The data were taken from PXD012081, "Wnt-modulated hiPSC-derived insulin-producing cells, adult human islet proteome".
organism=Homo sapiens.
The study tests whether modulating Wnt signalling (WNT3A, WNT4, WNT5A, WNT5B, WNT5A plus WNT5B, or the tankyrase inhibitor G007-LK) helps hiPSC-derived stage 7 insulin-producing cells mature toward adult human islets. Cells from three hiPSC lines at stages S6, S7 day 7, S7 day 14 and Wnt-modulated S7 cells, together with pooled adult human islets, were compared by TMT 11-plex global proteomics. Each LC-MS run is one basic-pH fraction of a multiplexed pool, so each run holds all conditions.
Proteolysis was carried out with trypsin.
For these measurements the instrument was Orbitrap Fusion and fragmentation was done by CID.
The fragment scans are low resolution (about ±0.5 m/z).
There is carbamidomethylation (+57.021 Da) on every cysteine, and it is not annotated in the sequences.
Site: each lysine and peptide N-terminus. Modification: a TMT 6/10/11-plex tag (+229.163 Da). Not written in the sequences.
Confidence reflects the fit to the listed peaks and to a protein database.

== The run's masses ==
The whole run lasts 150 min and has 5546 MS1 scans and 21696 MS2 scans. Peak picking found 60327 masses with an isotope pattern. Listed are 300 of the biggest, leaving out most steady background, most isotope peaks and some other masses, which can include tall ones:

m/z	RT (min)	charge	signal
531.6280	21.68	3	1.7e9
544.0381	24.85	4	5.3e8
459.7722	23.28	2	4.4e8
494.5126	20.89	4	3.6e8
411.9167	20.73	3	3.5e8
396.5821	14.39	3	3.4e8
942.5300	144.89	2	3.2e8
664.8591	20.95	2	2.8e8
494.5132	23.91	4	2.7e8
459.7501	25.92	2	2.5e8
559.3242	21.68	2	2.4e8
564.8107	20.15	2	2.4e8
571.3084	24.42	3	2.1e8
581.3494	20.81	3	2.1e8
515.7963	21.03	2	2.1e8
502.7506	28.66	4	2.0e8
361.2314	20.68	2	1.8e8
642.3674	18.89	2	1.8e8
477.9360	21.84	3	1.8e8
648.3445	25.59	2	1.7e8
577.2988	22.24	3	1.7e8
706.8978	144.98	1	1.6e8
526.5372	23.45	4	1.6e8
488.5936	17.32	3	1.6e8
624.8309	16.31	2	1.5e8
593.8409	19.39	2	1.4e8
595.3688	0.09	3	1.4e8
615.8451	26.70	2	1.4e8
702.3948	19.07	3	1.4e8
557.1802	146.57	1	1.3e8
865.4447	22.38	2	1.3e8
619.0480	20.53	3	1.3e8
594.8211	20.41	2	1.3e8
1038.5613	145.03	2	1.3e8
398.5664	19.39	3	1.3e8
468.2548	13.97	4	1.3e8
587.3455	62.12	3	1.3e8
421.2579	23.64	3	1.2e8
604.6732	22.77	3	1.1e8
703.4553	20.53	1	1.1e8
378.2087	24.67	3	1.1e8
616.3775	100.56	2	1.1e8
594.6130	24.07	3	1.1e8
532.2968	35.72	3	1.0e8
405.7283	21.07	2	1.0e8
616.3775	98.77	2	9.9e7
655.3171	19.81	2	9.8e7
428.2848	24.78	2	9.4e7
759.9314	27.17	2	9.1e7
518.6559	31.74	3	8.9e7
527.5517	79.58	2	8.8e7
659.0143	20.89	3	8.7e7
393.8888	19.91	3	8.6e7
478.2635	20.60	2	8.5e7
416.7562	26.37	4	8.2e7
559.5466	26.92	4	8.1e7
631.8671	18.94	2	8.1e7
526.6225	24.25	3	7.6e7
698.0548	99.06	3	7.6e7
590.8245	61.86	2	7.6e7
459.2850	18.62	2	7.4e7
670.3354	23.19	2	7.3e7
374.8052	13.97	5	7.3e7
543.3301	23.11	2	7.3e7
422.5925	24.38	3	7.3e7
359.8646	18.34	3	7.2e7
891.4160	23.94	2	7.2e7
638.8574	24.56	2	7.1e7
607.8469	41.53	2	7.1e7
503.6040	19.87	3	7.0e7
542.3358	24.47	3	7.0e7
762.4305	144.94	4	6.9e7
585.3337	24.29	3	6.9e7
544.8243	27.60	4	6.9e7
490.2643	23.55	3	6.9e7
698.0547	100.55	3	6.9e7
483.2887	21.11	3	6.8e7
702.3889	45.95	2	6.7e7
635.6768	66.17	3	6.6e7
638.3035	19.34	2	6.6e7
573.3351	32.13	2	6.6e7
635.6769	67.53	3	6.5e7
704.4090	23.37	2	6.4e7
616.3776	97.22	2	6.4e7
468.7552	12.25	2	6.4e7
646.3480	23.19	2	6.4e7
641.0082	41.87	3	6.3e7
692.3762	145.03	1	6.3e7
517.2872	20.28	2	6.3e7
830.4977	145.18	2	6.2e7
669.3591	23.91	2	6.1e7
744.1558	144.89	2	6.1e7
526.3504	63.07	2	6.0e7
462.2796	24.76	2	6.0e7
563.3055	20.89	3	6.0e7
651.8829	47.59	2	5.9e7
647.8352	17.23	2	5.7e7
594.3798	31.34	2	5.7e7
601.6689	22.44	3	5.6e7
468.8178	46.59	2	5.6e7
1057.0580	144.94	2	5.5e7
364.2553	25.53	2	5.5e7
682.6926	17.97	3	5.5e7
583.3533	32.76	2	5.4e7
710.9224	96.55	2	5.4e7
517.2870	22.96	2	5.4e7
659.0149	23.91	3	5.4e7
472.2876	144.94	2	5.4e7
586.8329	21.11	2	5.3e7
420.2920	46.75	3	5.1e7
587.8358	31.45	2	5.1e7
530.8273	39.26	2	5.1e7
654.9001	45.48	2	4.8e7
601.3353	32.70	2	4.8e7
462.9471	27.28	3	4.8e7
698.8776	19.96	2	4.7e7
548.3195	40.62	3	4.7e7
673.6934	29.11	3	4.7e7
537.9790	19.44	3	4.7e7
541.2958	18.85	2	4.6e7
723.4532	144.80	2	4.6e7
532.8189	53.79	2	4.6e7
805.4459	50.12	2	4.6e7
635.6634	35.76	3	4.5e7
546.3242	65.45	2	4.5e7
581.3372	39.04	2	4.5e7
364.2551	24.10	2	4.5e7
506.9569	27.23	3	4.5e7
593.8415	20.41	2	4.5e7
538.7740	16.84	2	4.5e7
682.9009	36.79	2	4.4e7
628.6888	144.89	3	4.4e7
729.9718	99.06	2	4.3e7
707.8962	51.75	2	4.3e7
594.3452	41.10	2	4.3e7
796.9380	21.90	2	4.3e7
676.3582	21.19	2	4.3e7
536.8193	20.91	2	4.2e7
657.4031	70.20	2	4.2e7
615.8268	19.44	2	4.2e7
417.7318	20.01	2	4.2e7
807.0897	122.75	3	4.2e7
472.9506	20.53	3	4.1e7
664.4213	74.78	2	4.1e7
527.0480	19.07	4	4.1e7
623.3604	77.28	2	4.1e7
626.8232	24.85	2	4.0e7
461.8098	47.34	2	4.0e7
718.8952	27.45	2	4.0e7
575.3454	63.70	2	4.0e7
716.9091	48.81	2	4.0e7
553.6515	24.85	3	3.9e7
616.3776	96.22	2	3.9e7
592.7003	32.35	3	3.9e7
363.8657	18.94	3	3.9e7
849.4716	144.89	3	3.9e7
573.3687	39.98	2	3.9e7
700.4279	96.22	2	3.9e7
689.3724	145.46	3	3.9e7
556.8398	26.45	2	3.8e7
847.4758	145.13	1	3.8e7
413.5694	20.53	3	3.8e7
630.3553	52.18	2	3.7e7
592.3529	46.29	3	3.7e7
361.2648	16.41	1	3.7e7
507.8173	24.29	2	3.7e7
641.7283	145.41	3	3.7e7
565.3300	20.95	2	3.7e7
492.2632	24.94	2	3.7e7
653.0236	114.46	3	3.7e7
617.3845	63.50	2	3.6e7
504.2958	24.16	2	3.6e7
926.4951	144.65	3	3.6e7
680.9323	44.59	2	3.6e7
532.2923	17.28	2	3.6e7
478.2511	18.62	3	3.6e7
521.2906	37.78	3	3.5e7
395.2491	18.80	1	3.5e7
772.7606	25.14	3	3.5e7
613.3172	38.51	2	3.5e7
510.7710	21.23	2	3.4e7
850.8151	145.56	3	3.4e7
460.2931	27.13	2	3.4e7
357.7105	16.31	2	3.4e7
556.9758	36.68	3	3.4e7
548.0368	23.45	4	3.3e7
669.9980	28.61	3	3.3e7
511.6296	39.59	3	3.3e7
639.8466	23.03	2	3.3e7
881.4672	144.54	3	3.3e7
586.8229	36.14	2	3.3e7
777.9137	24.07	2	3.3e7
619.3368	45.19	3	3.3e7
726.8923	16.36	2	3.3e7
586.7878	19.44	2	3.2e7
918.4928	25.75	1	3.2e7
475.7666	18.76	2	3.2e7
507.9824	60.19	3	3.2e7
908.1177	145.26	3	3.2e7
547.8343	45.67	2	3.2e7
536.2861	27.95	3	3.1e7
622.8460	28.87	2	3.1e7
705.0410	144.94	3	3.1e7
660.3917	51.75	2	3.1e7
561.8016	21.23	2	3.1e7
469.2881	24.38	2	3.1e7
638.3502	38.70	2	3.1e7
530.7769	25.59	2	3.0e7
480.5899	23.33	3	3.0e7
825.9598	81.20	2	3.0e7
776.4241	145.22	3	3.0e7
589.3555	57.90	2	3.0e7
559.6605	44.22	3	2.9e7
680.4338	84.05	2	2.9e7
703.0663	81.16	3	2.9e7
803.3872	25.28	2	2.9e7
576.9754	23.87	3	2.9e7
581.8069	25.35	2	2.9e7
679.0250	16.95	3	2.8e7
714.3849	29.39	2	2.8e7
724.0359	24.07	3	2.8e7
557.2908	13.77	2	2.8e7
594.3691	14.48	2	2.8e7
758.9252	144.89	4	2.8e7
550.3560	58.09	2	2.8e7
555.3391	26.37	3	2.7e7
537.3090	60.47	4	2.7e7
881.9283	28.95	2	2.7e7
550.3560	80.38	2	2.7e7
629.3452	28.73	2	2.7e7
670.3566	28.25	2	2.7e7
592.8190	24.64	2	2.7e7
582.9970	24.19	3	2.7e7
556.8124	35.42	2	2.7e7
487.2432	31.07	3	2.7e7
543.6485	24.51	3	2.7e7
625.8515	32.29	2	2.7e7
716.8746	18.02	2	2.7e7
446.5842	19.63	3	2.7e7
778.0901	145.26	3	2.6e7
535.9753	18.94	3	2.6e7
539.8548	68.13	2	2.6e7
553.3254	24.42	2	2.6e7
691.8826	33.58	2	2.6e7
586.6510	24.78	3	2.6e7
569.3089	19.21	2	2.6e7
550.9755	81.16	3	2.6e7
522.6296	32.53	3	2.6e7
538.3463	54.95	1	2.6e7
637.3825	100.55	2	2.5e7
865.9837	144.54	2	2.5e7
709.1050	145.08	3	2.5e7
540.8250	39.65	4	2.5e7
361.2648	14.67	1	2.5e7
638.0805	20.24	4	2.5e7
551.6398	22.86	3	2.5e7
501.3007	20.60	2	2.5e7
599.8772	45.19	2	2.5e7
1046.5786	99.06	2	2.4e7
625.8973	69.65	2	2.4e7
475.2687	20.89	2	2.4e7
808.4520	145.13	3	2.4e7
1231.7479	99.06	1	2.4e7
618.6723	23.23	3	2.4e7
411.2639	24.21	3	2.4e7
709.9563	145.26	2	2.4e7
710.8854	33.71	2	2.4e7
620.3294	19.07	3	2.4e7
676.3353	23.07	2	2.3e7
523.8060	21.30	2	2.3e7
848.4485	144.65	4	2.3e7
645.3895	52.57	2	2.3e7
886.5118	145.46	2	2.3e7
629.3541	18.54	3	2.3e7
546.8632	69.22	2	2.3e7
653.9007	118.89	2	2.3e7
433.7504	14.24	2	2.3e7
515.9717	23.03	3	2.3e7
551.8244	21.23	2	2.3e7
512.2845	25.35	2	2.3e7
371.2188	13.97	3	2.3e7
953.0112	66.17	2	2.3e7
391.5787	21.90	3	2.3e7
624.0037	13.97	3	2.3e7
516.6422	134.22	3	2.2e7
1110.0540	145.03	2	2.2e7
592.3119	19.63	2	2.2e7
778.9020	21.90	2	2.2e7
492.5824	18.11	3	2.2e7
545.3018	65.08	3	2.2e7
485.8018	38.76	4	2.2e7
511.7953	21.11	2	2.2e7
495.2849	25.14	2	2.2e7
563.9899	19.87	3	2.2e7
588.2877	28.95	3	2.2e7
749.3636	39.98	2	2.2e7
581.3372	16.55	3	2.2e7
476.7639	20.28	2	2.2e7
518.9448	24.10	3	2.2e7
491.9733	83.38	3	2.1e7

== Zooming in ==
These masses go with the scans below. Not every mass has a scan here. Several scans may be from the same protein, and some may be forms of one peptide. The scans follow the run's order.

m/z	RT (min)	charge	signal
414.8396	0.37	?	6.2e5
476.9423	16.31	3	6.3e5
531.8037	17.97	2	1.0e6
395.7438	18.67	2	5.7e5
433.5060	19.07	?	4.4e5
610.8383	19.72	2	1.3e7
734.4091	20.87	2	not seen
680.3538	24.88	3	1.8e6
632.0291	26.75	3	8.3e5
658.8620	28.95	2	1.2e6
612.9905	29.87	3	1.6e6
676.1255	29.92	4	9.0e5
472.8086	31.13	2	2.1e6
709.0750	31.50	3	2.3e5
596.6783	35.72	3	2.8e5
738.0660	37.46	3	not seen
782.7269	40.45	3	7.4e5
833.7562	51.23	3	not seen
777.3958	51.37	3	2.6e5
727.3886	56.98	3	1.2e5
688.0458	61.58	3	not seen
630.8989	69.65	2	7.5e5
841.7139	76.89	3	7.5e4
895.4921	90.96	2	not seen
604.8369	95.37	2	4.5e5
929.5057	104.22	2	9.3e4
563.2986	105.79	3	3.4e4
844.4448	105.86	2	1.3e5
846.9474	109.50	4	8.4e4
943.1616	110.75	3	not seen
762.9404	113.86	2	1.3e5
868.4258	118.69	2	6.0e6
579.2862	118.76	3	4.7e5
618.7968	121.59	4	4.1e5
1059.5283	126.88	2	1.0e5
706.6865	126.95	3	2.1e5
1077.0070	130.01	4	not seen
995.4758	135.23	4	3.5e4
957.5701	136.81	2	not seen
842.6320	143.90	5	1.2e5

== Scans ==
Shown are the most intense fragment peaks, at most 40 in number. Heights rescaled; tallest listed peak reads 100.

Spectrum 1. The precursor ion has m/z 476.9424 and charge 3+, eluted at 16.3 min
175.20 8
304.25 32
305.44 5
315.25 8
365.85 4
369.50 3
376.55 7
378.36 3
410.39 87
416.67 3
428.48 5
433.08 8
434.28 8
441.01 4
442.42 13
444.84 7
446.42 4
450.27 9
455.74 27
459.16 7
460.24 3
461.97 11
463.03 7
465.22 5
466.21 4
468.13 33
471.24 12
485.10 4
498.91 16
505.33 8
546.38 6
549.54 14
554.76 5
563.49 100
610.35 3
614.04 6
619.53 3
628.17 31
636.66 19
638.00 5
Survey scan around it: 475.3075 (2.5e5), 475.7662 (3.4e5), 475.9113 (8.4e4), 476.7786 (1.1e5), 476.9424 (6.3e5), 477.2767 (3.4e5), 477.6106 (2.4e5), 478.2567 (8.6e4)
Peptide matches:
#1 RLQQQLEER: secure, 99%
Protein: Cdc42-interacting protein 4 (TRIP10, Q15642)
Fragment annotation: 175.20 [y1+], 304.25 [y2+], 378.36 [b4++], 442.42 [b5++], 471.24 [precursor-H2O+++], 498.91 [b6++], 546.38 [y4+], 563.49 [b7++], 628.17 [b8++]

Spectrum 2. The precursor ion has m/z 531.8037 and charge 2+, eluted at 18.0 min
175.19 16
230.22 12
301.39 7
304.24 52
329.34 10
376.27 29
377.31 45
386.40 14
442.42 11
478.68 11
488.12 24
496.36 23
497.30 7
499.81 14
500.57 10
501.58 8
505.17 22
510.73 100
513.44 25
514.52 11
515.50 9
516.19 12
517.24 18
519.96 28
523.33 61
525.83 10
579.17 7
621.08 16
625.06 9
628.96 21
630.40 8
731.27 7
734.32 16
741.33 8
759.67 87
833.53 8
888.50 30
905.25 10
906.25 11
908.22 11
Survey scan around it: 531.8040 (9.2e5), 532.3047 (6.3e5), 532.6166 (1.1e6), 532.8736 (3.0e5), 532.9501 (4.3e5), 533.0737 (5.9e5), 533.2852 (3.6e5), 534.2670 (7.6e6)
Peptide matches:
#1 VLSTEER: probable, 95%
Protein: WD repeat and HMG-box DNA-binding protein 1 (WDHD1, O75717)
Fragment annotation: 175.19 [y1+], 301.39 [a1+], 304.24 [y2+], 329.34 [b1+], 442.42 [b2+], 517.24 [y4-NH3+], 630.40 [b4+], 734.32 [y6+], 741.33 [b5-H2O+], 759.67 [b5+], 888.50 [b6+]

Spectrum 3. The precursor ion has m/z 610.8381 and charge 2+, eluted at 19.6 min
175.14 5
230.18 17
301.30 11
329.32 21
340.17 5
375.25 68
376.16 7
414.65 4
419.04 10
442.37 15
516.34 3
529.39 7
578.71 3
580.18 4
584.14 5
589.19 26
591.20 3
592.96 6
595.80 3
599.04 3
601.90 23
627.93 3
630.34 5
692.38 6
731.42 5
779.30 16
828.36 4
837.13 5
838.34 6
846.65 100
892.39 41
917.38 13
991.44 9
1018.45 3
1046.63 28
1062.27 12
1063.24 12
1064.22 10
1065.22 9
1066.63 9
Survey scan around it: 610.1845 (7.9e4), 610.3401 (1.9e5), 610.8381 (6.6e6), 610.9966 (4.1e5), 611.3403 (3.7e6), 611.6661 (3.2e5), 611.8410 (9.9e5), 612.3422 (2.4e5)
Peptide matches:
#1 VISTTDAER: secure, 99%
Protein: Phosphoacetylglucosamine mutase (PGM3, O95394)
Fragment annotation: 175.14 [y1+], 301.30 [a1+], 329.32 [b1+], 375.25 [y3+], 376.16 [y3+ M+1], 442.37 [b2+], 529.39 [b3+], 591.20 [y5+], 601.90 [precursor-H2O++], 630.34 [b4+], 692.38 [y6+], 731.42 [b5+], 779.30 [y7+], 828.36 [b6-H2O+], 846.65 [b6+], 892.39 [y8+], 1046.63 [b8+]

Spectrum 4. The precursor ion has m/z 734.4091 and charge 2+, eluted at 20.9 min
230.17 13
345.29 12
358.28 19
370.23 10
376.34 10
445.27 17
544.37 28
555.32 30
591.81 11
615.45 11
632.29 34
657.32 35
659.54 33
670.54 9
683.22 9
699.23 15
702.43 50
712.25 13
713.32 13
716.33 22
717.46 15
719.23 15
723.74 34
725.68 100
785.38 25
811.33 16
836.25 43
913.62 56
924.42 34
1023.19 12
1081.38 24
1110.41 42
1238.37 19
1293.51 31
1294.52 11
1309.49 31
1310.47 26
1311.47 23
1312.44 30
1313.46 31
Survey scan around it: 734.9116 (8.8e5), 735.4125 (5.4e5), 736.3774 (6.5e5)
Peptide matches:
#1 QSVIQQPAPDR: secure, 99%
Protein: Zinc finger and SCAN domain-containing protein 18 (ZSCAN18, Q8TBC5)
Fragment annotation: 358.28 [b1+], 370.23 [y3-NH3+], 445.27 [b2+], 544.37 [b3+], 555.32 [y5+], 657.32 [b4+], 683.22 [y6+], 725.68 [precursor-H2O++], 785.38 [b5+], 811.33 [y7+], 913.62 [b6+], 924.42 [y8+], 1081.38 [b8+], 1110.41 [y10+], 1293.51 [b10+], 1294.52 [b10+ M+1]

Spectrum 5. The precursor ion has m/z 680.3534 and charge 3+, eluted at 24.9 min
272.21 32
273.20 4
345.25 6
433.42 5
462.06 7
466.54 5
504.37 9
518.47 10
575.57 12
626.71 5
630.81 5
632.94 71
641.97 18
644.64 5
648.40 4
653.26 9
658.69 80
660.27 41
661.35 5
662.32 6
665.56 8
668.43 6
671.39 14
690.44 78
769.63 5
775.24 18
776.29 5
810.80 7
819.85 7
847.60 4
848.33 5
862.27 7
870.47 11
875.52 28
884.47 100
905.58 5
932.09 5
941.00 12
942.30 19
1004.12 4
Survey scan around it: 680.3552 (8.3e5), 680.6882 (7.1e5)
Peptide matches:
#1 DKYGINDN(deam)GTTEPR: secure, 99%
Protein: DNA-directed RNA polymerase III subunit RPC1 (POLR3A, O14802)
Fragment annotation: 272.21 [y2+], 345.25 [b1+], 433.42 [b3++], 462.06 [b4++], 518.47 [b5++], 575.57 [b6++], 632.94 [b7++], 660.27 [y6+], 661.35 [y6+ M+1], 690.44 [b8++], 769.63 [b10++], 775.24 [y7+], 776.29 [y7+ M+1], 819.85 [b11++], 875.52 [b12-H2O++], 884.47 [b12++], 905.58 [b4-NH3+]

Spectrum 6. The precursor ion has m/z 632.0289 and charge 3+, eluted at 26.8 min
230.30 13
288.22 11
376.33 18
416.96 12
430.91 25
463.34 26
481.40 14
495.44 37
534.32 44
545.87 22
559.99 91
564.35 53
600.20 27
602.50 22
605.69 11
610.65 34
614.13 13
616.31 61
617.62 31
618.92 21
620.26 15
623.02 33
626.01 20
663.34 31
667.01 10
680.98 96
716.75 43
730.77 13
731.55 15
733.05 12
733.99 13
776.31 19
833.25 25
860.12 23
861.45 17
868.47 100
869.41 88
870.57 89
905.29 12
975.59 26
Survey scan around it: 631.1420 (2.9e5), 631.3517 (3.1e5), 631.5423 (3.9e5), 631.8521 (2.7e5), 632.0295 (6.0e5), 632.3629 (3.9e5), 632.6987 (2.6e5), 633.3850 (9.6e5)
Peptide matches:
#1 GKSEEELEASK: secure, 99%
Protein: [F-actin]-monooxygenase MICAL3 (MICAL3, Q7RTP6)
Fragment annotation: 376.33 [y1+], 430.91 [b4++], 463.34 [y2+], 495.44 [b5++], 534.32 [y3+], 559.99 [b6++], 616.31 [b7++ or a2+], 663.34 [y4+], 680.98 [b8++], 716.75 [b9++], 731.55 [b3+], 776.31 [y5+], 905.29 [y6+]

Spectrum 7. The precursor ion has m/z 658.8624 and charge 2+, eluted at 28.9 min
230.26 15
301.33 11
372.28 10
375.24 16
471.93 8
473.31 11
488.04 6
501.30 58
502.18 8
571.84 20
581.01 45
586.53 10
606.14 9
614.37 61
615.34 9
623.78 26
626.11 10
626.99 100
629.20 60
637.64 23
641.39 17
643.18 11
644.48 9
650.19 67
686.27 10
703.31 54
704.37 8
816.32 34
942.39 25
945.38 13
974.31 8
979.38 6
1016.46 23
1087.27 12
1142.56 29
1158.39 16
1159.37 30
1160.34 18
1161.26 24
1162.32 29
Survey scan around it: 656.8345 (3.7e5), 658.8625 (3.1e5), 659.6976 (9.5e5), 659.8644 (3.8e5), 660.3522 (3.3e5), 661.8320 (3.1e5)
Peptide matches:
#1 AAELPPGNYR: secure, 99%
Protein: Beta-crystallin B1 (CRYBB1, P53674)
Fragment annotation: 301.33 [b1+], 372.28 [b2+], 473.31 [a3+ or y8++], 501.30 [b3+], 502.18 [b3+ M+1], 606.14 [y5+], 614.37 [b4+], 615.34 [b4+ M+1], 650.19 [precursor-H2O++], 686.27 [y6-NH3+], 703.31 [y6+], 704.37 [y6+ M+1], 816.32 [y7+], 945.38 [y8+], 979.38 [b8+], 1016.46 [y9+], 1142.56 [b9+]

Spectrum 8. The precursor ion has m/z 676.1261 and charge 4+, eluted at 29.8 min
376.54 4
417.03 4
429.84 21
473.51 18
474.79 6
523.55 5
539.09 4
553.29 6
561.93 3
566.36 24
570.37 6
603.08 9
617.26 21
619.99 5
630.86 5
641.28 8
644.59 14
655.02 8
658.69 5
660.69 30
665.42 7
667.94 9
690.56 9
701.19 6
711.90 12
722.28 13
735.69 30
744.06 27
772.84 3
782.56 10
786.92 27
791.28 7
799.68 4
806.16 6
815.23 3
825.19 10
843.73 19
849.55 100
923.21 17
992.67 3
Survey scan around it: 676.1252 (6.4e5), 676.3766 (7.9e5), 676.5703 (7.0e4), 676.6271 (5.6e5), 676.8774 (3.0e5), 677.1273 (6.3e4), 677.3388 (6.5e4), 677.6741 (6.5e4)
Peptide matches:
#1 GPRPPNQQQPIEGTDRVEPK: secure, 99%
Protein: Y-box-binding protein 2 (YBX2, Q9Y2T7)
Fragment annotation: 473.51 [y2+], 665.42 [b10++], 667.94 [b16+++], 722.28 [b11++], 735.69 [y11++], 744.06 [b18+++], 786.92 [b12++], 799.68 [y12++], 815.23 [b13++], 923.21 [b15++]

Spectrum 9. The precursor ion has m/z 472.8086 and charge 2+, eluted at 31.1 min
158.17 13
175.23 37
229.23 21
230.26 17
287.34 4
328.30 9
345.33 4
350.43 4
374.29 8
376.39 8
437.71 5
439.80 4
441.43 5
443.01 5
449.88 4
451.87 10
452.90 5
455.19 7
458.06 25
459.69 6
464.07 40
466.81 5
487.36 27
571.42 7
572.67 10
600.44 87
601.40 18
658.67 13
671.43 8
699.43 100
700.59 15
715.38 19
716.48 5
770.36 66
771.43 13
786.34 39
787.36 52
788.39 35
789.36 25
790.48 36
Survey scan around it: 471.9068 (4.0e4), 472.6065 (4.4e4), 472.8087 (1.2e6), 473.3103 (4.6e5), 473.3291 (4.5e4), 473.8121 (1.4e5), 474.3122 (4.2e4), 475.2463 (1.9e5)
Peptide matches:
#1 GSLLVAR: secure, 99%
Protein: V-type proton ATPase subunit S1 (ATP6AP1, Q15904)
Fragment annotation: 158.17 [y1-NH3+], 175.23 [y1+], 229.23 [y2-NH3+], 287.34 [b1+], 328.30 [y3-NH3+], 345.33 [y3+], 374.29 [b2+], 441.43 [y4-NH3+], 464.07 [precursor-H2O++], 487.36 [b3+], 571.42 [y5+], 600.44 [b4+], 601.40 [b4+ M+1], 658.67 [y6+], 671.43 [a5+], 699.43 [b5+], 700.59 [b5+ M+1], 770.36 [b6+], 771.43 [b6+ M+1]

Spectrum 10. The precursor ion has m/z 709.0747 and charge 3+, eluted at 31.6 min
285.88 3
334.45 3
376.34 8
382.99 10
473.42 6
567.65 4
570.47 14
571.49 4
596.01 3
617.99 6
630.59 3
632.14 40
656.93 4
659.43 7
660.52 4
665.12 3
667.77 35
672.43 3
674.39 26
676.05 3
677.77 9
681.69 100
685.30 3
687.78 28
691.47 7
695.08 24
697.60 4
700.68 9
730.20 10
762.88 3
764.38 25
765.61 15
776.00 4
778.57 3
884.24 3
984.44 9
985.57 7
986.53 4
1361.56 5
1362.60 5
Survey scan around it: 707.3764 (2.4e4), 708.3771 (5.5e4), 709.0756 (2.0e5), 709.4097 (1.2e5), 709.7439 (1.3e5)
Peptide matches:
#1 ESSGGEKEVPPPPK: secure, 99%
Protein: Protein SON (SON, P18583)
Fragment annotation: 285.88 [y3++], 334.45 [y4++], 376.34 [y1+], 382.99 [y5++], 473.42 [y2+], 567.65 [b7++], 570.47 [y3+], 571.49 [y3+ M+1], 632.14 [b8++], 667.77 [y4+], 672.43 [b9-H2O++], 681.69 [b9++], 730.20 [b10++], 764.38 [y5+], 778.57 [b11++], 884.24 [y13++]

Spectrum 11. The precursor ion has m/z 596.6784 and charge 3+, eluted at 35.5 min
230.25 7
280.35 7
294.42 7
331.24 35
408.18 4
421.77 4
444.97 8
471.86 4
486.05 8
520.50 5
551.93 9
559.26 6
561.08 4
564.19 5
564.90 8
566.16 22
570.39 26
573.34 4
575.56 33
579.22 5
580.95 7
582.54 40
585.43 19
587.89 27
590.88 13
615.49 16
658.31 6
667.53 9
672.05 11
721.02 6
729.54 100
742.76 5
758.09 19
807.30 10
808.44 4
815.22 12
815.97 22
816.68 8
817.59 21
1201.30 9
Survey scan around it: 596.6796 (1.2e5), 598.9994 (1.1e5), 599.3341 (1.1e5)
Peptide matches:
#1 KPASQCVLDGVR: secure, 99%
Protein: Inhibitor of nuclear factor kappa-B kinase subunit alpha (CHUK, O15111)
Fragment annotation: 280.35 [y5++], 294.42 [b1++], 331.24 [y3+], 421.77 [b4++], 486.05 [b5++], 559.26 [y5+], 566.16 [b6++], 590.88 [precursor-H2O+++], 615.49 [b7++], 658.31 [y6+], 667.53 [b2-NH3+], 672.05 [b8++], 729.54 [b9++], 758.09 [b10++], 807.30 [b11++]

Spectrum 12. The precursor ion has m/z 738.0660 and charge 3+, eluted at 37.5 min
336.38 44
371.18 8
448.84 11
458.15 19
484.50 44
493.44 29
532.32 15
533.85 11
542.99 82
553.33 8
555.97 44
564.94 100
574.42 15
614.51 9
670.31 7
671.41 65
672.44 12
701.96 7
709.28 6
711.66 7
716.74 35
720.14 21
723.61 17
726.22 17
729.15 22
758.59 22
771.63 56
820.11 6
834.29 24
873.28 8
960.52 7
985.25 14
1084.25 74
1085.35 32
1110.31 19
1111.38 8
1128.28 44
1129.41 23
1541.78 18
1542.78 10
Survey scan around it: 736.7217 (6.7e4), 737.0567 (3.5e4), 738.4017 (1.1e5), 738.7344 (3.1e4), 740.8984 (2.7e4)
Peptide matches:
#1 SSQPSPTAVPASDSPPTK: secure, 99%
Protein: MAP7 domain-containing protein 1 (MAP7D1, Q3KQU3)
Fragment annotation: 336.38 [y4++], 493.44 [b8++], 532.32 [b3+], 533.85 [b9-H2O++], 542.99 [b9++], 555.97 [y9-H2O++], 564.94 [y9++], 574.42 [y3+], 614.51 [y10++], 670.31 [b12++], 671.41 [y4+], 672.44 [y4+ M+1], 758.59 [y5+], 771.63 [b14++], 820.11 [b15++], 873.28 [y6+], 960.52 [y7+], 1541.78 [b14+], 1542.78 [b14+ M+1]

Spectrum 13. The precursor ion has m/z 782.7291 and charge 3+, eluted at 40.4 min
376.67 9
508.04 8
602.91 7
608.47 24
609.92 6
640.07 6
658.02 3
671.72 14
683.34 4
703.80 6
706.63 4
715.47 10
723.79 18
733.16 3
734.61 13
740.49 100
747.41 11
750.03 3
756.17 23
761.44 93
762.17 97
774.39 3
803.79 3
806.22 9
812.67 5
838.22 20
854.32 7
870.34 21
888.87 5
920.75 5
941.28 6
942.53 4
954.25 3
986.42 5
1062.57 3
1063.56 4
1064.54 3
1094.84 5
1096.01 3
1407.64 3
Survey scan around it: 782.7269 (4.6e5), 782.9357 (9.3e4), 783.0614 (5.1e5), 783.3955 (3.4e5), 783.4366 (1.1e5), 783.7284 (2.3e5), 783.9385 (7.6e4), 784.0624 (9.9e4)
Peptide matches:
#1 GRPM(ox)VISSGM(ox)QSMDTMK: probable, 90%
Protein: N-acetylneuraminate-9-phosphate synthase (NANS, Q9NR45)
Fragment annotation: 608.47 [y3+], 671.72 [y10-H2O++], 715.47 [y11-H2O++], 812.67 [b13++], 854.32 [y5+], 870.34 [b14++], 920.75 [b15++], 941.28 [y6+]

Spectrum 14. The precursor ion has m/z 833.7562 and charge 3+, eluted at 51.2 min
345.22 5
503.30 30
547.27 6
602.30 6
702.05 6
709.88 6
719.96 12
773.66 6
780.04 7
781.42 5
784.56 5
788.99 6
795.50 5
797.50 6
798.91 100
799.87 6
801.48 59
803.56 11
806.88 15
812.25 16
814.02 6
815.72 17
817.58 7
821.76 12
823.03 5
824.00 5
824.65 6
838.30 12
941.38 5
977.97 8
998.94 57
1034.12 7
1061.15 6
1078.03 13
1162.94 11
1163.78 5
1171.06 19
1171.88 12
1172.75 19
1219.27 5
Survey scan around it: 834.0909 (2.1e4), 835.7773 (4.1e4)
Peptide matches:
#1 DSIGVCAEKQDGYDSLQR: secure, 99%
Protein: Cytokine receptor-like factor 3 (CRLF3, Q8IUI8)
Fragment annotation: 345.22 [b1+], 503.30 [y4+], 602.30 [b4+], 709.88 [b9++], 719.96 [y10++], 781.42 [y6+], 784.56 [y11++], 838.30 [y7+], 977.97 [y15++], 998.94 [b14++], 1078.03 [y17++], 1162.94 [b17++]

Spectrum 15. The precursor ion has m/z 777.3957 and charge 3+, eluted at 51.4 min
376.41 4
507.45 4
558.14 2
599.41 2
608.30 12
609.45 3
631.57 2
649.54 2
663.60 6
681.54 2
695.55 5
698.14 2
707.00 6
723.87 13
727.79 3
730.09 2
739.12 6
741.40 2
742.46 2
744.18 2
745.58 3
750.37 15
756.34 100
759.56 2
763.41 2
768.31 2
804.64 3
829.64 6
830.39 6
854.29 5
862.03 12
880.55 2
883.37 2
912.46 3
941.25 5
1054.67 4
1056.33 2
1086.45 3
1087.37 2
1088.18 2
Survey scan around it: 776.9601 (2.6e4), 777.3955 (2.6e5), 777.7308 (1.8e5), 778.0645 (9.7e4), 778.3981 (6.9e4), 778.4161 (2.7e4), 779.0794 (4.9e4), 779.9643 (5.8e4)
Relative to scan 13, the neutral mass is about 16.00 Da lighter. Shared peaks include that scan's y3+. Moved by the same mass, divided by the ion's charge: scan 13's b13++ to 804.64, b14++ to 862.03, b15++ to 912.46.
Peptide matches:
#1 GRPMVISSGM(ox)QSMDTMK: favoured, 80%
#2 GRPM(ox)VISSGMQSMDTMK: outside chance, 15%
Protein: N-acetylneuraminate-9-phosphate synthase (NANS, Q9NR45)
Fragment annotation, taking the likeliest candidate: 376.41 [y1+], 507.45 [y2+], 558.14 [b9++], 608.30 [y3+], 609.45 [y3+ M+1], 631.57 [b10++], 695.55 [b11++], 739.12 [b12++], 804.64 [b13++], 830.39 [y13++], 862.03 [b14++], 912.46 [b15++]

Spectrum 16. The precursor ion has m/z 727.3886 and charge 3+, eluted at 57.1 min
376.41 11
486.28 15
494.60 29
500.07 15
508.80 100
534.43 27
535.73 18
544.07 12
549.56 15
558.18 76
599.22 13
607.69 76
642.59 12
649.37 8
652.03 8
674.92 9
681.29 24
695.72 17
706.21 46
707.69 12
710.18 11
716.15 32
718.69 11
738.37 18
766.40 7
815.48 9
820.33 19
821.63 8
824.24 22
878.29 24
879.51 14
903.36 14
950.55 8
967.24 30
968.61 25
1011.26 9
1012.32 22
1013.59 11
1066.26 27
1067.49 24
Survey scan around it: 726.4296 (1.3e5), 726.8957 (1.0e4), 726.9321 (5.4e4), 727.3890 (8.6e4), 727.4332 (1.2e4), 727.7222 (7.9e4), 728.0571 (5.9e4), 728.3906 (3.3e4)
Peptide matches:
#1 FTTNANHVVFNGDGTK: secure, 99%
Protein: WD repeat and HMG-box DNA-binding protein 1 (WDHD1, O75717)
Fragment annotation: 558.18 [b8++], 607.69 [b9++], 649.37 [y4+], 652.03 [y10++], 706.21 [y5+], 766.40 [b12++], 820.33 [y6+], 824.24 [b13++], 878.29 [b6+], 967.24 [y7+], 1066.26 [y8+]

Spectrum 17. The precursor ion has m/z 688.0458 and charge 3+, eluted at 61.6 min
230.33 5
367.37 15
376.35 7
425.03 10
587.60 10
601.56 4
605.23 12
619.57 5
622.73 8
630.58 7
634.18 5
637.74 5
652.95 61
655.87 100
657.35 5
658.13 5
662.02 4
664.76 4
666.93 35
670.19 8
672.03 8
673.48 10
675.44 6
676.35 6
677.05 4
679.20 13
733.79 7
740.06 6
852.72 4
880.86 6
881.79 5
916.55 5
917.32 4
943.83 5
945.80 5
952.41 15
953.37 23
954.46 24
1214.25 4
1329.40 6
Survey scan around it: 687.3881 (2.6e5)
Peptide matches:
#1 ASYCIFQDDKK: secure, 99%
Protein: Histone-lysine N-methyltransferase 2B (KMT2B, Q9UMN6)
Fragment annotation: 367.37 [y2++], 376.35 [y1+], 425.03 [y3++], 733.79 [y2+]

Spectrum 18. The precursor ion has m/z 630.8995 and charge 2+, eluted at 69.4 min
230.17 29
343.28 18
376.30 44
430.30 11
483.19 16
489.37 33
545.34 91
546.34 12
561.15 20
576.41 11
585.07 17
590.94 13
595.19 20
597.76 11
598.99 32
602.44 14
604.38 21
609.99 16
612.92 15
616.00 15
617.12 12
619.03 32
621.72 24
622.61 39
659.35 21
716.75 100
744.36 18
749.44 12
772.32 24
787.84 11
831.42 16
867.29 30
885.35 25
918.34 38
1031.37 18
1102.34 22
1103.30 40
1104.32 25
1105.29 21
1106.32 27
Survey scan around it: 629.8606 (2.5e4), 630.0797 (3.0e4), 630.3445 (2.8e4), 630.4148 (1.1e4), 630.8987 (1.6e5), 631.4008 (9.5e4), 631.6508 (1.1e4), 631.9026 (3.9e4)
Peptide matches:
#1 LSDNILK: secure, 99%
Protein: Nesprin-2 (SYNE2, Q8WXH0)
Fragment annotation: 343.28 [b1+], 376.30 [y1+], 430.30 [b2+], 489.37 [y2+], 545.34 [b3+], 546.34 [b3+ M+1], 602.44 [y3+], 621.72 [precursor-H2O++], 659.35 [b4+], 716.75 [y4+], 772.32 [b5+], 831.42 [y5+]

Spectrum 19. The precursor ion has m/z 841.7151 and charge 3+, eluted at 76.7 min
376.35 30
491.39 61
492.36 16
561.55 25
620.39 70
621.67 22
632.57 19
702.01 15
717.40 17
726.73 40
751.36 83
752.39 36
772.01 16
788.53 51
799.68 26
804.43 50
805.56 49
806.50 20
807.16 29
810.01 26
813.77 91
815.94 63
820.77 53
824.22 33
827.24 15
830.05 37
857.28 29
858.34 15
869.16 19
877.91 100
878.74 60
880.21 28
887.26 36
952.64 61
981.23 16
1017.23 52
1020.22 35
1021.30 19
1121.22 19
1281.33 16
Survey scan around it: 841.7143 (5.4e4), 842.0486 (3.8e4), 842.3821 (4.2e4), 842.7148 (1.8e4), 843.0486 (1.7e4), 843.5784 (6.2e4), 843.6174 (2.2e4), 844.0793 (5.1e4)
Peptide matches:
#1 ICPQEYTCCTTEMEDK: secure, 99%
Protein: Glypican-6 (GPC6, Q9Y625)
Fragment annotation: 376.35 [y1+], 491.39 [y2+], 492.36 [y2+ M+1], 561.55 [b7++], 620.39 [y3+], 621.67 [y8++], 632.57 [b8-H2O++], 702.01 [y9++], 751.36 [y4+], 772.01 [b10++], 857.28 [b5+], 858.34 [b5+ M+1], 877.91 [b12-H2O++], 880.21 [y5+], 887.26 [b12++], 952.64 [b13++], 981.23 [y6+], 1017.23 [b14++], 1281.33 [b8+]

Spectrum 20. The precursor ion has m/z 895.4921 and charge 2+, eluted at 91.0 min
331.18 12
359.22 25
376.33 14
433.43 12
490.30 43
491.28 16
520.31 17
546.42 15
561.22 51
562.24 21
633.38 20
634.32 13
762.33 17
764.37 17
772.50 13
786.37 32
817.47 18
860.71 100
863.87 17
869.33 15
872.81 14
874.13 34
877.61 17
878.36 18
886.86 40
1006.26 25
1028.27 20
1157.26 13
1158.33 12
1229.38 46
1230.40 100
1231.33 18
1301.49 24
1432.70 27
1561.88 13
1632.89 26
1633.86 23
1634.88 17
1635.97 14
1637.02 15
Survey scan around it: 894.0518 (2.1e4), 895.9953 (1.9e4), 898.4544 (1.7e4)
Peptide matches:
#1 EMAPLQEELSGK: secure, 99%
Protein: FYVE and coiled-coil domain-containing protein 1 (FYCO1, Q9BQS8)
Fragment annotation: 331.18 [a1+], 359.22 [b1+], 376.33 [y1+], 433.43 [y2+], 490.30 [b2+], 491.28 [b2+ M+1], 520.31 [y3+], 561.22 [b3+], 562.24 [b3+ M+1], 633.38 [y4+], 762.33 [y5+], 886.86 [precursor-H2O++], 1028.27 [b7+], 1157.26 [b8+], 1229.38 [y9+]

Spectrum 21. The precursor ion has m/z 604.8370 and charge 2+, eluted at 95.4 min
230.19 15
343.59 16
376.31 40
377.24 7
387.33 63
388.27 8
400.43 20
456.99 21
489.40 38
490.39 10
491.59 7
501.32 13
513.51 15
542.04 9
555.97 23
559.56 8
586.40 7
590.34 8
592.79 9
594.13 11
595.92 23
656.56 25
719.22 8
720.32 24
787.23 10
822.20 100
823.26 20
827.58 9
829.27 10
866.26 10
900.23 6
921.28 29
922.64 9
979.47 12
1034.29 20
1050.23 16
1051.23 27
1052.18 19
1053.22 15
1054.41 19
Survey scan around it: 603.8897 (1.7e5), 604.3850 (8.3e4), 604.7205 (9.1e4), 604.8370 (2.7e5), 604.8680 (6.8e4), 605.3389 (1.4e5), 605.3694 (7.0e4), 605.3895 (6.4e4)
Peptide matches:
#1 GFCLDVIR: secure, 99%
Protein: Breast cancer metastasis-suppressor 1 (BRMS1, Q9HCU9)
Fragment annotation: 594.13 [b3+], 595.92 [precursor-H2O++], 822.20 [b5+], 823.26 [b5+ M+1], 921.28 [b6+], 1034.29 [b7+]

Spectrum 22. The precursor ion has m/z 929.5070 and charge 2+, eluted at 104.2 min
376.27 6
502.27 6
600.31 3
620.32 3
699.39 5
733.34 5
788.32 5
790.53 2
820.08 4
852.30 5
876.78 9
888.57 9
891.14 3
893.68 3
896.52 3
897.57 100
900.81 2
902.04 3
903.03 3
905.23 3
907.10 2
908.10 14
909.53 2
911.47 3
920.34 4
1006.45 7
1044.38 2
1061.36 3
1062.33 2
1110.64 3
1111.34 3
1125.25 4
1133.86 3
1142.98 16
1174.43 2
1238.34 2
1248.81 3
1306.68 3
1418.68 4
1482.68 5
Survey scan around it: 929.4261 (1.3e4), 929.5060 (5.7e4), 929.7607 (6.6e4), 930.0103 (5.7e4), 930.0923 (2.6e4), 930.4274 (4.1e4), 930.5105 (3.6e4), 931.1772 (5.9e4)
Peptide matches:
#1 YNILGTN(deam)TIM(ox)DK: favoured, 65%
#2 another sequence or form: outside chance, 35%
Protein: Heterogeneous nuclear ribonucleoprotein U (HNRNPU, Q00839), if the peptide is right
Fragment annotation: 376.27 [y1+], 620.32 [b3+], 790.53 [b5+], 852.30 [y5+], 1006.45 [b7+], 1482.68 [b11+]

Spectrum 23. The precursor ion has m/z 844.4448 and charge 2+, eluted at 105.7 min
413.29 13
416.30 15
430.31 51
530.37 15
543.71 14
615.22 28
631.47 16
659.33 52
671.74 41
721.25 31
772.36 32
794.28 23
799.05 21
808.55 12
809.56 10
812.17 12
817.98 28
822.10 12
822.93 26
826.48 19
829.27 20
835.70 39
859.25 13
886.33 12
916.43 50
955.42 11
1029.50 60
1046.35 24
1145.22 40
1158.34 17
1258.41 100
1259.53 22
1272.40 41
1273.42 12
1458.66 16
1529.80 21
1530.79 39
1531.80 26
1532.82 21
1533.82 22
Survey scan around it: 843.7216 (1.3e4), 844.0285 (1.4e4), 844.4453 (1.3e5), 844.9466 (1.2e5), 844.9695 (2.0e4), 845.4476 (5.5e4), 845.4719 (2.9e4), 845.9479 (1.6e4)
Peptide matches:
#1 WNELGGCVIPTGR: secure, 99%
Protein: Polyphosphoinositide phosphatase (FIG4, Q92562)
Fragment annotation: 416.30 [b1+], 430.31 [y4+ or y8++], 530.37 [b2+], 659.33 [b3+], 772.36 [b4+], 812.17 [b5-NH3+], 829.27 [b5+], 835.70 [precursor-H2O++], 859.25 [y8+], 886.33 [b6+], 916.43 [y9+], 1029.50 [y10+], 1046.35 [b7+], 1145.22 [b8+], 1158.34 [y11+], 1258.41 [b9+], 1259.53 [b9+ M+1], 1272.40 [y12+], 1273.42 [y12+ M+1]

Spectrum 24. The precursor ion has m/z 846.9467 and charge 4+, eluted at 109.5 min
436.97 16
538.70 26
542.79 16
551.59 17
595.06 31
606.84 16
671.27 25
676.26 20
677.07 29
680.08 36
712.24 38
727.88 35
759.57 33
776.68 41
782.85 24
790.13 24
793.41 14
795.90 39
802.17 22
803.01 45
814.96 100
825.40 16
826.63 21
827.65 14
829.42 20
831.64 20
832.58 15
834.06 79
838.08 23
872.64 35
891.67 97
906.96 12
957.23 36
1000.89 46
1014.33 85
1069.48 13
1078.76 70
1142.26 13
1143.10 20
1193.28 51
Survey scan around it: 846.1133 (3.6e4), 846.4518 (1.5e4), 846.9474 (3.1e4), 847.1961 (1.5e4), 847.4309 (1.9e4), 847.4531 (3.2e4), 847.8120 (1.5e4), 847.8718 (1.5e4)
Peptide matches:
#1 QEASNLQTQENMTEEAYINLDKK: secure, 99%
Protein: Nesprin-2 (SYNE2, Q8WXH0)
Fragment annotation: 436.97 [b6++], 538.70 [y5++], 551.59 [b8++], 595.06 [y11+++ or y6++], 712.24 [y8++], 759.57 [b5+], 776.68 [y9++], 795.90 [y16+++], 831.64 [y3-NH3+], 872.64 [b6+], 891.67 [y11++], 957.23 [y12++], 1000.89 [b7+], 1014.33 [y13++], 1078.76 [y14++], 1143.10 [y15++], 1193.28 [y16++]

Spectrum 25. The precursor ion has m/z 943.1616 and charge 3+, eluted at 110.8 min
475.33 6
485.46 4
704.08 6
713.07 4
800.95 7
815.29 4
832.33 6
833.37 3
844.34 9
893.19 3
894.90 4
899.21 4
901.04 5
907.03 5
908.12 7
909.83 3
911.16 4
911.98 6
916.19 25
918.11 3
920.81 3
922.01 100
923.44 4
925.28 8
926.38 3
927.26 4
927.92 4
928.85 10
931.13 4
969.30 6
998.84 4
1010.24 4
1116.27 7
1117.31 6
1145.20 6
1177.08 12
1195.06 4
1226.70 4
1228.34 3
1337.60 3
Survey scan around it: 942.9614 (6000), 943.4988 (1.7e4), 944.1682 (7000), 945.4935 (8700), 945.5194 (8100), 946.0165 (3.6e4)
Peptide matches:
#1 AITYNAM(ox)LAETSTVFHQNDVK: probable, 90%
Protein: Transmembrane protein 70, mitochondrial (TMEM70, Q9BUB7)
Fragment annotation: 475.33 [y2+], 815.29 [y5-NH3+], 832.33 [y5+], 833.37 [y5+ M+1], 844.34 [y13-NH3++ or y13-H2O++], 969.30 [y6+], 1010.24 [b7+], 1116.27 [y7+], 1117.31 [y7+ M+1], 1177.08 [b19++]

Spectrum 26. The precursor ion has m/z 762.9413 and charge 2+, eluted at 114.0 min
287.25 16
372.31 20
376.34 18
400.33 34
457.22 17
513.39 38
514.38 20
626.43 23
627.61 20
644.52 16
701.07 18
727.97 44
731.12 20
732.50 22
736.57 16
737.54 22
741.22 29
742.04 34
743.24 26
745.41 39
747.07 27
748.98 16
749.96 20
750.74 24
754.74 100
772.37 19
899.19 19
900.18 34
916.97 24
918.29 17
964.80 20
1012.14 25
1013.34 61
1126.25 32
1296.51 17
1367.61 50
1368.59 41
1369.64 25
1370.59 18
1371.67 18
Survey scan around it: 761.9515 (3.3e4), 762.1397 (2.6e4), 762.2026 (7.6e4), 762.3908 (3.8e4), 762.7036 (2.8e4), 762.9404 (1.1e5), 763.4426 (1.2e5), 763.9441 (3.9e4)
Peptide matches:
#1 GLILQYGTAGFR: uncertain, 55%
#2 another sequence or form: uncertain, 45%
Protein: Phosphoacetylglucosamine mutase (PGM3, O95394), if the peptide is right
Fragment annotation: 287.25 [b1+], 372.31 [a2+], 400.33 [b2+], 513.39 [b3+], 626.43 [b4+], 736.57 [b5-H2O+], 737.54 [b5-NH3+]

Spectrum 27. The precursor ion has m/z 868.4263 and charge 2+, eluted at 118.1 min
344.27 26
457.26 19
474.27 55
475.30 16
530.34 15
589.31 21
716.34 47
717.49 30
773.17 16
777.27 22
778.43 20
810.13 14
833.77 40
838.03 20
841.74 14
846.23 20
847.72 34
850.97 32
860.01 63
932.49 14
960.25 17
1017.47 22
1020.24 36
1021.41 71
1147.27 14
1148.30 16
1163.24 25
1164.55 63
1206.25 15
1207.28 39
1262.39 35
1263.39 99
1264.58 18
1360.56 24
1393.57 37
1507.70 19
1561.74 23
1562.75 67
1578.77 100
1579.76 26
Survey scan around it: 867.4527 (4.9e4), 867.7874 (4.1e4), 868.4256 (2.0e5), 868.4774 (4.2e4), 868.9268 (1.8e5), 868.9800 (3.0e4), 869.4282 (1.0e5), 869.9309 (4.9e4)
Peptide matches:
#1 NWGEGWGFVPSDR: secure, 99%
Protein: Pancreatic alpha-amylase (AMY2A, P04746)
Fragment annotation: 344.27 [b1+], 457.26 [y4-NH3+], 474.27 [y4+], 475.30 [y4+ M+1], 530.34 [b2+], 716.34 [b4+], 773.17 [b5+], 777.27 [y7+], 1020.24 [y9+], 1206.25 [y11+], 1262.39 [b9+], 1561.74 [b12+]

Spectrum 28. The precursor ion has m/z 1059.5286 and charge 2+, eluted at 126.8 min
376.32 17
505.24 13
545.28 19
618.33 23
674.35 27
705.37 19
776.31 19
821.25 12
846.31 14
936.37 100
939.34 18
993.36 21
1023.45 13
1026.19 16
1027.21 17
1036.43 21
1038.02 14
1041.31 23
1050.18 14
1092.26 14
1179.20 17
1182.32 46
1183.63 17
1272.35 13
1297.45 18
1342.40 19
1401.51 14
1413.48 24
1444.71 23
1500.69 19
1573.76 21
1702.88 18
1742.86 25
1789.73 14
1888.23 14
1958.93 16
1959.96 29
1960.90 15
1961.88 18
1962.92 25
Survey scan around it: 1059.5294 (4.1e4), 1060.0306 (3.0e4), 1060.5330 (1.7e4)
Peptide matches:
#1 WEEFDENYASLEK: secure, 99%
Protein: Nesprin-2 (SYNE2, Q8WXH0)
Fragment annotation: 376.32 [y1+], 505.24 [y2+], 545.28 [b2+], 618.33 [y3+], 674.35 [b3+], 705.37 [y4+], 776.31 [y5+], 821.25 [b4+], 936.37 [b5+], 939.34 [y6+], 1036.43 [y7-NH3+], 1182.32 [y8+], 1297.45 [y9+], 1342.40 [b8+], 1413.48 [b9+], 1444.71 [y10+], 1500.69 [b10+], 1573.76 [y11+], 1702.88 [y12+], 1742.86 [b12+]

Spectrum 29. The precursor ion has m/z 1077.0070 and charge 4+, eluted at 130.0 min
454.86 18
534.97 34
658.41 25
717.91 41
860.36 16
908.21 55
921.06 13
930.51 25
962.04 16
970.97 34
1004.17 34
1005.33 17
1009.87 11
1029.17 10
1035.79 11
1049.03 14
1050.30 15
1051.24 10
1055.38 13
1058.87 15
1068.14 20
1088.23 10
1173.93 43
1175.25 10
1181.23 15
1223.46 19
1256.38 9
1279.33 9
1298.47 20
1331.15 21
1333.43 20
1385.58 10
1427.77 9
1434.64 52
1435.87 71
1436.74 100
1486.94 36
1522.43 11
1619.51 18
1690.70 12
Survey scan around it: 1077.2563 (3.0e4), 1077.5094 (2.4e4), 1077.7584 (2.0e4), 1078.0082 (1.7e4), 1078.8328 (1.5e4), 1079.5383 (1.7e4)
Peptide matches:
#1 VGSQGSDLDSSATPINTVDVNNESSSEGFICPQCM(ox)K: probable, 90%
Protein: Early endosome antigen 1 (EEA1, Q15075)
Fragment annotation: 534.97 [y6++], 717.91 [b13++], 860.36 [b7+], 908.21 [y5+], 930.51 [b17++], 970.97 [b18-H2O++], 1009.87 [y15++], 1050.30 [y6-H2O+], 1051.24 [y6-H2O+ M+1], 1068.14 [y6+], 1088.23 [b9+], 1173.93 [y18++], 1175.25 [b10+], 1181.23 [y7+], 1223.46 [y19++], 1256.38 [b23-H2O++], 1331.15 [y21++], 1333.43 [b12+], 1385.58 [y9+], 1434.64 [b13+], 1435.87 [y23++], 1486.94 [y24++], 1522.43 [y25++], 1619.51 [b30++]

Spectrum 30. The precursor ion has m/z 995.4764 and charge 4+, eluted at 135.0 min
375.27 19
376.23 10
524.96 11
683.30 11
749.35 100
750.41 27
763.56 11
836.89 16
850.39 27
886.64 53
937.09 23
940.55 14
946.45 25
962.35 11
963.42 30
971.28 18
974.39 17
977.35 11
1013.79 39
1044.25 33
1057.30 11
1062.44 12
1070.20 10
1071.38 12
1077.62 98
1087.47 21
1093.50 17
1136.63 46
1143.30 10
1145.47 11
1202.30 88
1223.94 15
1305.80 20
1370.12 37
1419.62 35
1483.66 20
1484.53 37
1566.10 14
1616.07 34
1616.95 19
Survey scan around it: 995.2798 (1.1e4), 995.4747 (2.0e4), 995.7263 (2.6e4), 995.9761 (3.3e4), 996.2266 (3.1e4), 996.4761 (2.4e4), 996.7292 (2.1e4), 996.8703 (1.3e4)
Peptide matches:
#1 AHIANPSGASTECFVTDN(deam)ADGTYQVEYTPFEK: probable, 85%
#2 another sequence or form: outside chance, 15%
Protein: Filamin-B (FLNB, O75369)
Fragment annotation: 375.27 [y4++], 524.96 [b9++], 683.30 [b12++], 749.35 [y4+], 750.41 [y4+ M+1], 763.56 [b13++], 836.89 [b14++], 850.39 [y5+], 886.64 [b15++], 937.09 [b16++], 977.35 [b8+], 1013.79 [y6+], 1087.47 [b19++], 1145.47 [b20++ or y18-H2O++], 1305.80 [b23++], 1419.62 [b25++], 1483.66 [b26++], 1616.07 [b28++]

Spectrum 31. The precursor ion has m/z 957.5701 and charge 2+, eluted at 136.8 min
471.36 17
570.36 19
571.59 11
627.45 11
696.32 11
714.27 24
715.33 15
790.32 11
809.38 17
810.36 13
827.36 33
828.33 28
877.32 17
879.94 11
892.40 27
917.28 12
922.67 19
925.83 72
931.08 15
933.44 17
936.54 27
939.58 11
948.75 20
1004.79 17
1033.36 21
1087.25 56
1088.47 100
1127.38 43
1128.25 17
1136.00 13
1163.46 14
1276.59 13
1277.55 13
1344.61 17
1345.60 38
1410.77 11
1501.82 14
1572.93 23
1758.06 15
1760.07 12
Peptide matches:
#1 IAGVGSLPLSGVEEK: secure, 99%
Protein: Histone-lysine N-methyltransferase 2B (KMT2B, Q9UMN6)
Fragment annotation: 471.36 [b3+], 570.36 [b4+], 627.45 [b5+], 696.32 [b6-H2O+], 714.27 [b6+], 790.32 [y5+], 809.38 [b7-H2O+], 827.36 [b7+], 877.32 [y6+], 948.75 [precursor-H2O++], 1087.25 [y8+], 1163.46 [b11-H2O+], 1344.61 [y11+]

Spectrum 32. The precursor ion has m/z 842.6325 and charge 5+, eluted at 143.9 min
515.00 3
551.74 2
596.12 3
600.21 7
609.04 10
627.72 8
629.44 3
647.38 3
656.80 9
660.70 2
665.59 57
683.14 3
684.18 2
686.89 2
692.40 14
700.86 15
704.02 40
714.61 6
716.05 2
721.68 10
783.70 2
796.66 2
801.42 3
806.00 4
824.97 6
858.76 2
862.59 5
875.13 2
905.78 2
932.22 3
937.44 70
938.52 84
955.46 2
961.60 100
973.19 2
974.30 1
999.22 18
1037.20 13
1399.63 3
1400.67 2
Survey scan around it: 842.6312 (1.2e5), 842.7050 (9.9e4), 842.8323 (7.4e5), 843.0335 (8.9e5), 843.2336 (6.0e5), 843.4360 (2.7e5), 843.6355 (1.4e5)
Peptide matches:
#1 GINLSSGDQNLAPEIGMQEIALHSGEEPHAEEHLK: probable, 90%
Protein: Protein SON (SON, P18583)
Fragment annotation: 700.86 [b12++], 714.61 [b5+], 801.42 [b6+], 937.44 [y23+++ or y6-H2O+], 938.52 [y6-NH3+], 961.60 [y24+++], 999.22 [y25+++], 1037.20 [y26+++], 1399.63 [b12+], 1400.67 [b12+ M+1]

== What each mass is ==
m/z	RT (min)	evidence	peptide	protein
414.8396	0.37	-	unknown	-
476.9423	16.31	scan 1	RLQQQLEER	TRIP10
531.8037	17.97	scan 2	VLSTEER	WDHD1
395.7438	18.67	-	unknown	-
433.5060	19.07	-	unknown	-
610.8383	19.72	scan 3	VISTTDAER	PGM3
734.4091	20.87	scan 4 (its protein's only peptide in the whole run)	QSVIQQPAPDR	ZSCAN18 (rests on one peptide)
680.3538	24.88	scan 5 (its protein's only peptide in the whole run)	DKYGINDN(deam)GTTEPR	POLR3A (rests on one peptide)
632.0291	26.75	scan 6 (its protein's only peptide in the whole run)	GKSEEELEASK	MICAL3 (rests on one peptide)
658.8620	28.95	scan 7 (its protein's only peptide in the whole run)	AAELPPGNYR	CRYBB1 (rests on one peptide)
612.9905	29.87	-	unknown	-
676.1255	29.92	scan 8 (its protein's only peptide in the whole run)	GPRPPNQQQPIEGTDRVEPK	YBX2 (rests on one peptide)
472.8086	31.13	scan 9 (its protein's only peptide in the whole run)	GSLLVAR	ATP6AP1 (rests on one peptide)
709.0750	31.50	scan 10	ESSGGEKEVPPPPK	SON
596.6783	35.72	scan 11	KPASQCVLDGVR	CHUK
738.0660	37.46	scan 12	SSQPSPTAVPASDSPPTK	MAP7D1
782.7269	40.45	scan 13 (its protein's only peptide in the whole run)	GRPM(ox)VISSGM(ox)QSMDTMK	NANS (rests on one peptide)
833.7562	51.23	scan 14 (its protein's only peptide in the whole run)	DSIGVCAEKQDGYDSLQR	CRLF3 (rests on one peptide)
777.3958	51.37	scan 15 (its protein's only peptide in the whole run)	GRPMVISSGM(ox)QSMDTMK (site uncertain)	NANS (rests on one peptide)
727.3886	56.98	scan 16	FTTNANHVVFNGDGTK	WDHD1
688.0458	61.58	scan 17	ASYCIFQDDKK	KMT2B
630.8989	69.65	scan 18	LSDNILK	SYNE2
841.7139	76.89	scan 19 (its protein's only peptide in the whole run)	ICPQEYTCCTTEMEDK	GPC6 (rests on one peptide)
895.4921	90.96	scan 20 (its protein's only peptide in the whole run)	EMAPLQEELSGK	FYCO1 (rests on one peptide)
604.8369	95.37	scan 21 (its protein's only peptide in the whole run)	GFCLDVIR	BRMS1 (rests on one peptide)
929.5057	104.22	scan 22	YNILGTN(deam)TIM(ox)DK (uncertain)	HNRNPU, if the peptide is right
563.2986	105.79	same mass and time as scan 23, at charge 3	WNELGGCVIPTGR	FIG4
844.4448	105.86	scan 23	WNELGGCVIPTGR	FIG4
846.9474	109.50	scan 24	QEASNLQTQENMTEEAYINLDKK	SYNE2
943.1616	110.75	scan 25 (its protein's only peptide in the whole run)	AITYNAM(ox)LAETSTVFHQNDVK	TMEM70 (rests on one peptide)
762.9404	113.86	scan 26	GLILQYGTAGFR (uncertain)	PGM3, if the peptide is right
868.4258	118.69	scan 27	NWGEGWGFVPSDR	AMY2A
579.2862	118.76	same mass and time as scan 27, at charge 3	NWGEGWGFVPSDR	AMY2A
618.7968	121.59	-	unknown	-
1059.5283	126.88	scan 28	WEEFDENYASLEK	SYNE2
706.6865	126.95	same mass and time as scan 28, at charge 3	WEEFDENYASLEK	SYNE2
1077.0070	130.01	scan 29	VGSQGSDLDSSATPINTVDVNNESSSEGFICPQCM(ox)K	EEA1
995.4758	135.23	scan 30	AHIANPSGASTECFVTDN(deam)ADGTYQVEYTPFEK	FLNB
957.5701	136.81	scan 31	IAGVGSLPLSGVEEK	KMT2B
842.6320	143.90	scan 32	GINLSSGDQNLAPEIGMQEIALHSGEEPHAEEHLK	SON

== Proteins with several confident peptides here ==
- Scans 2 and 16: 2 peptides of WD repeat and HMG-box DNA-binding protein 1 (WDHD1, O75717). These scans cover residues 93-108 and 1056-1062 of its 1129 residues.
- Scans 10 and 32: 2 peptides of Protein SON (SON, P18583). These scans cover residues 1486-1520 and 1700-1713 of its 2426 residues.
- Scans 17 and 31: 2 peptides of Histone-lysine N-methyltransferase 2B (KMT2B, Q9UMN6). These scans cover residues 777-791 and 1669-1679 of its 2715 residues.
- Scans 18, 24 and 28: 3 peptides of Nesprin-2 (SYNE2, Q8WXH0). These scans cover residues 949-955, 4510-4532 and 4840-4852 of its 6885 residues.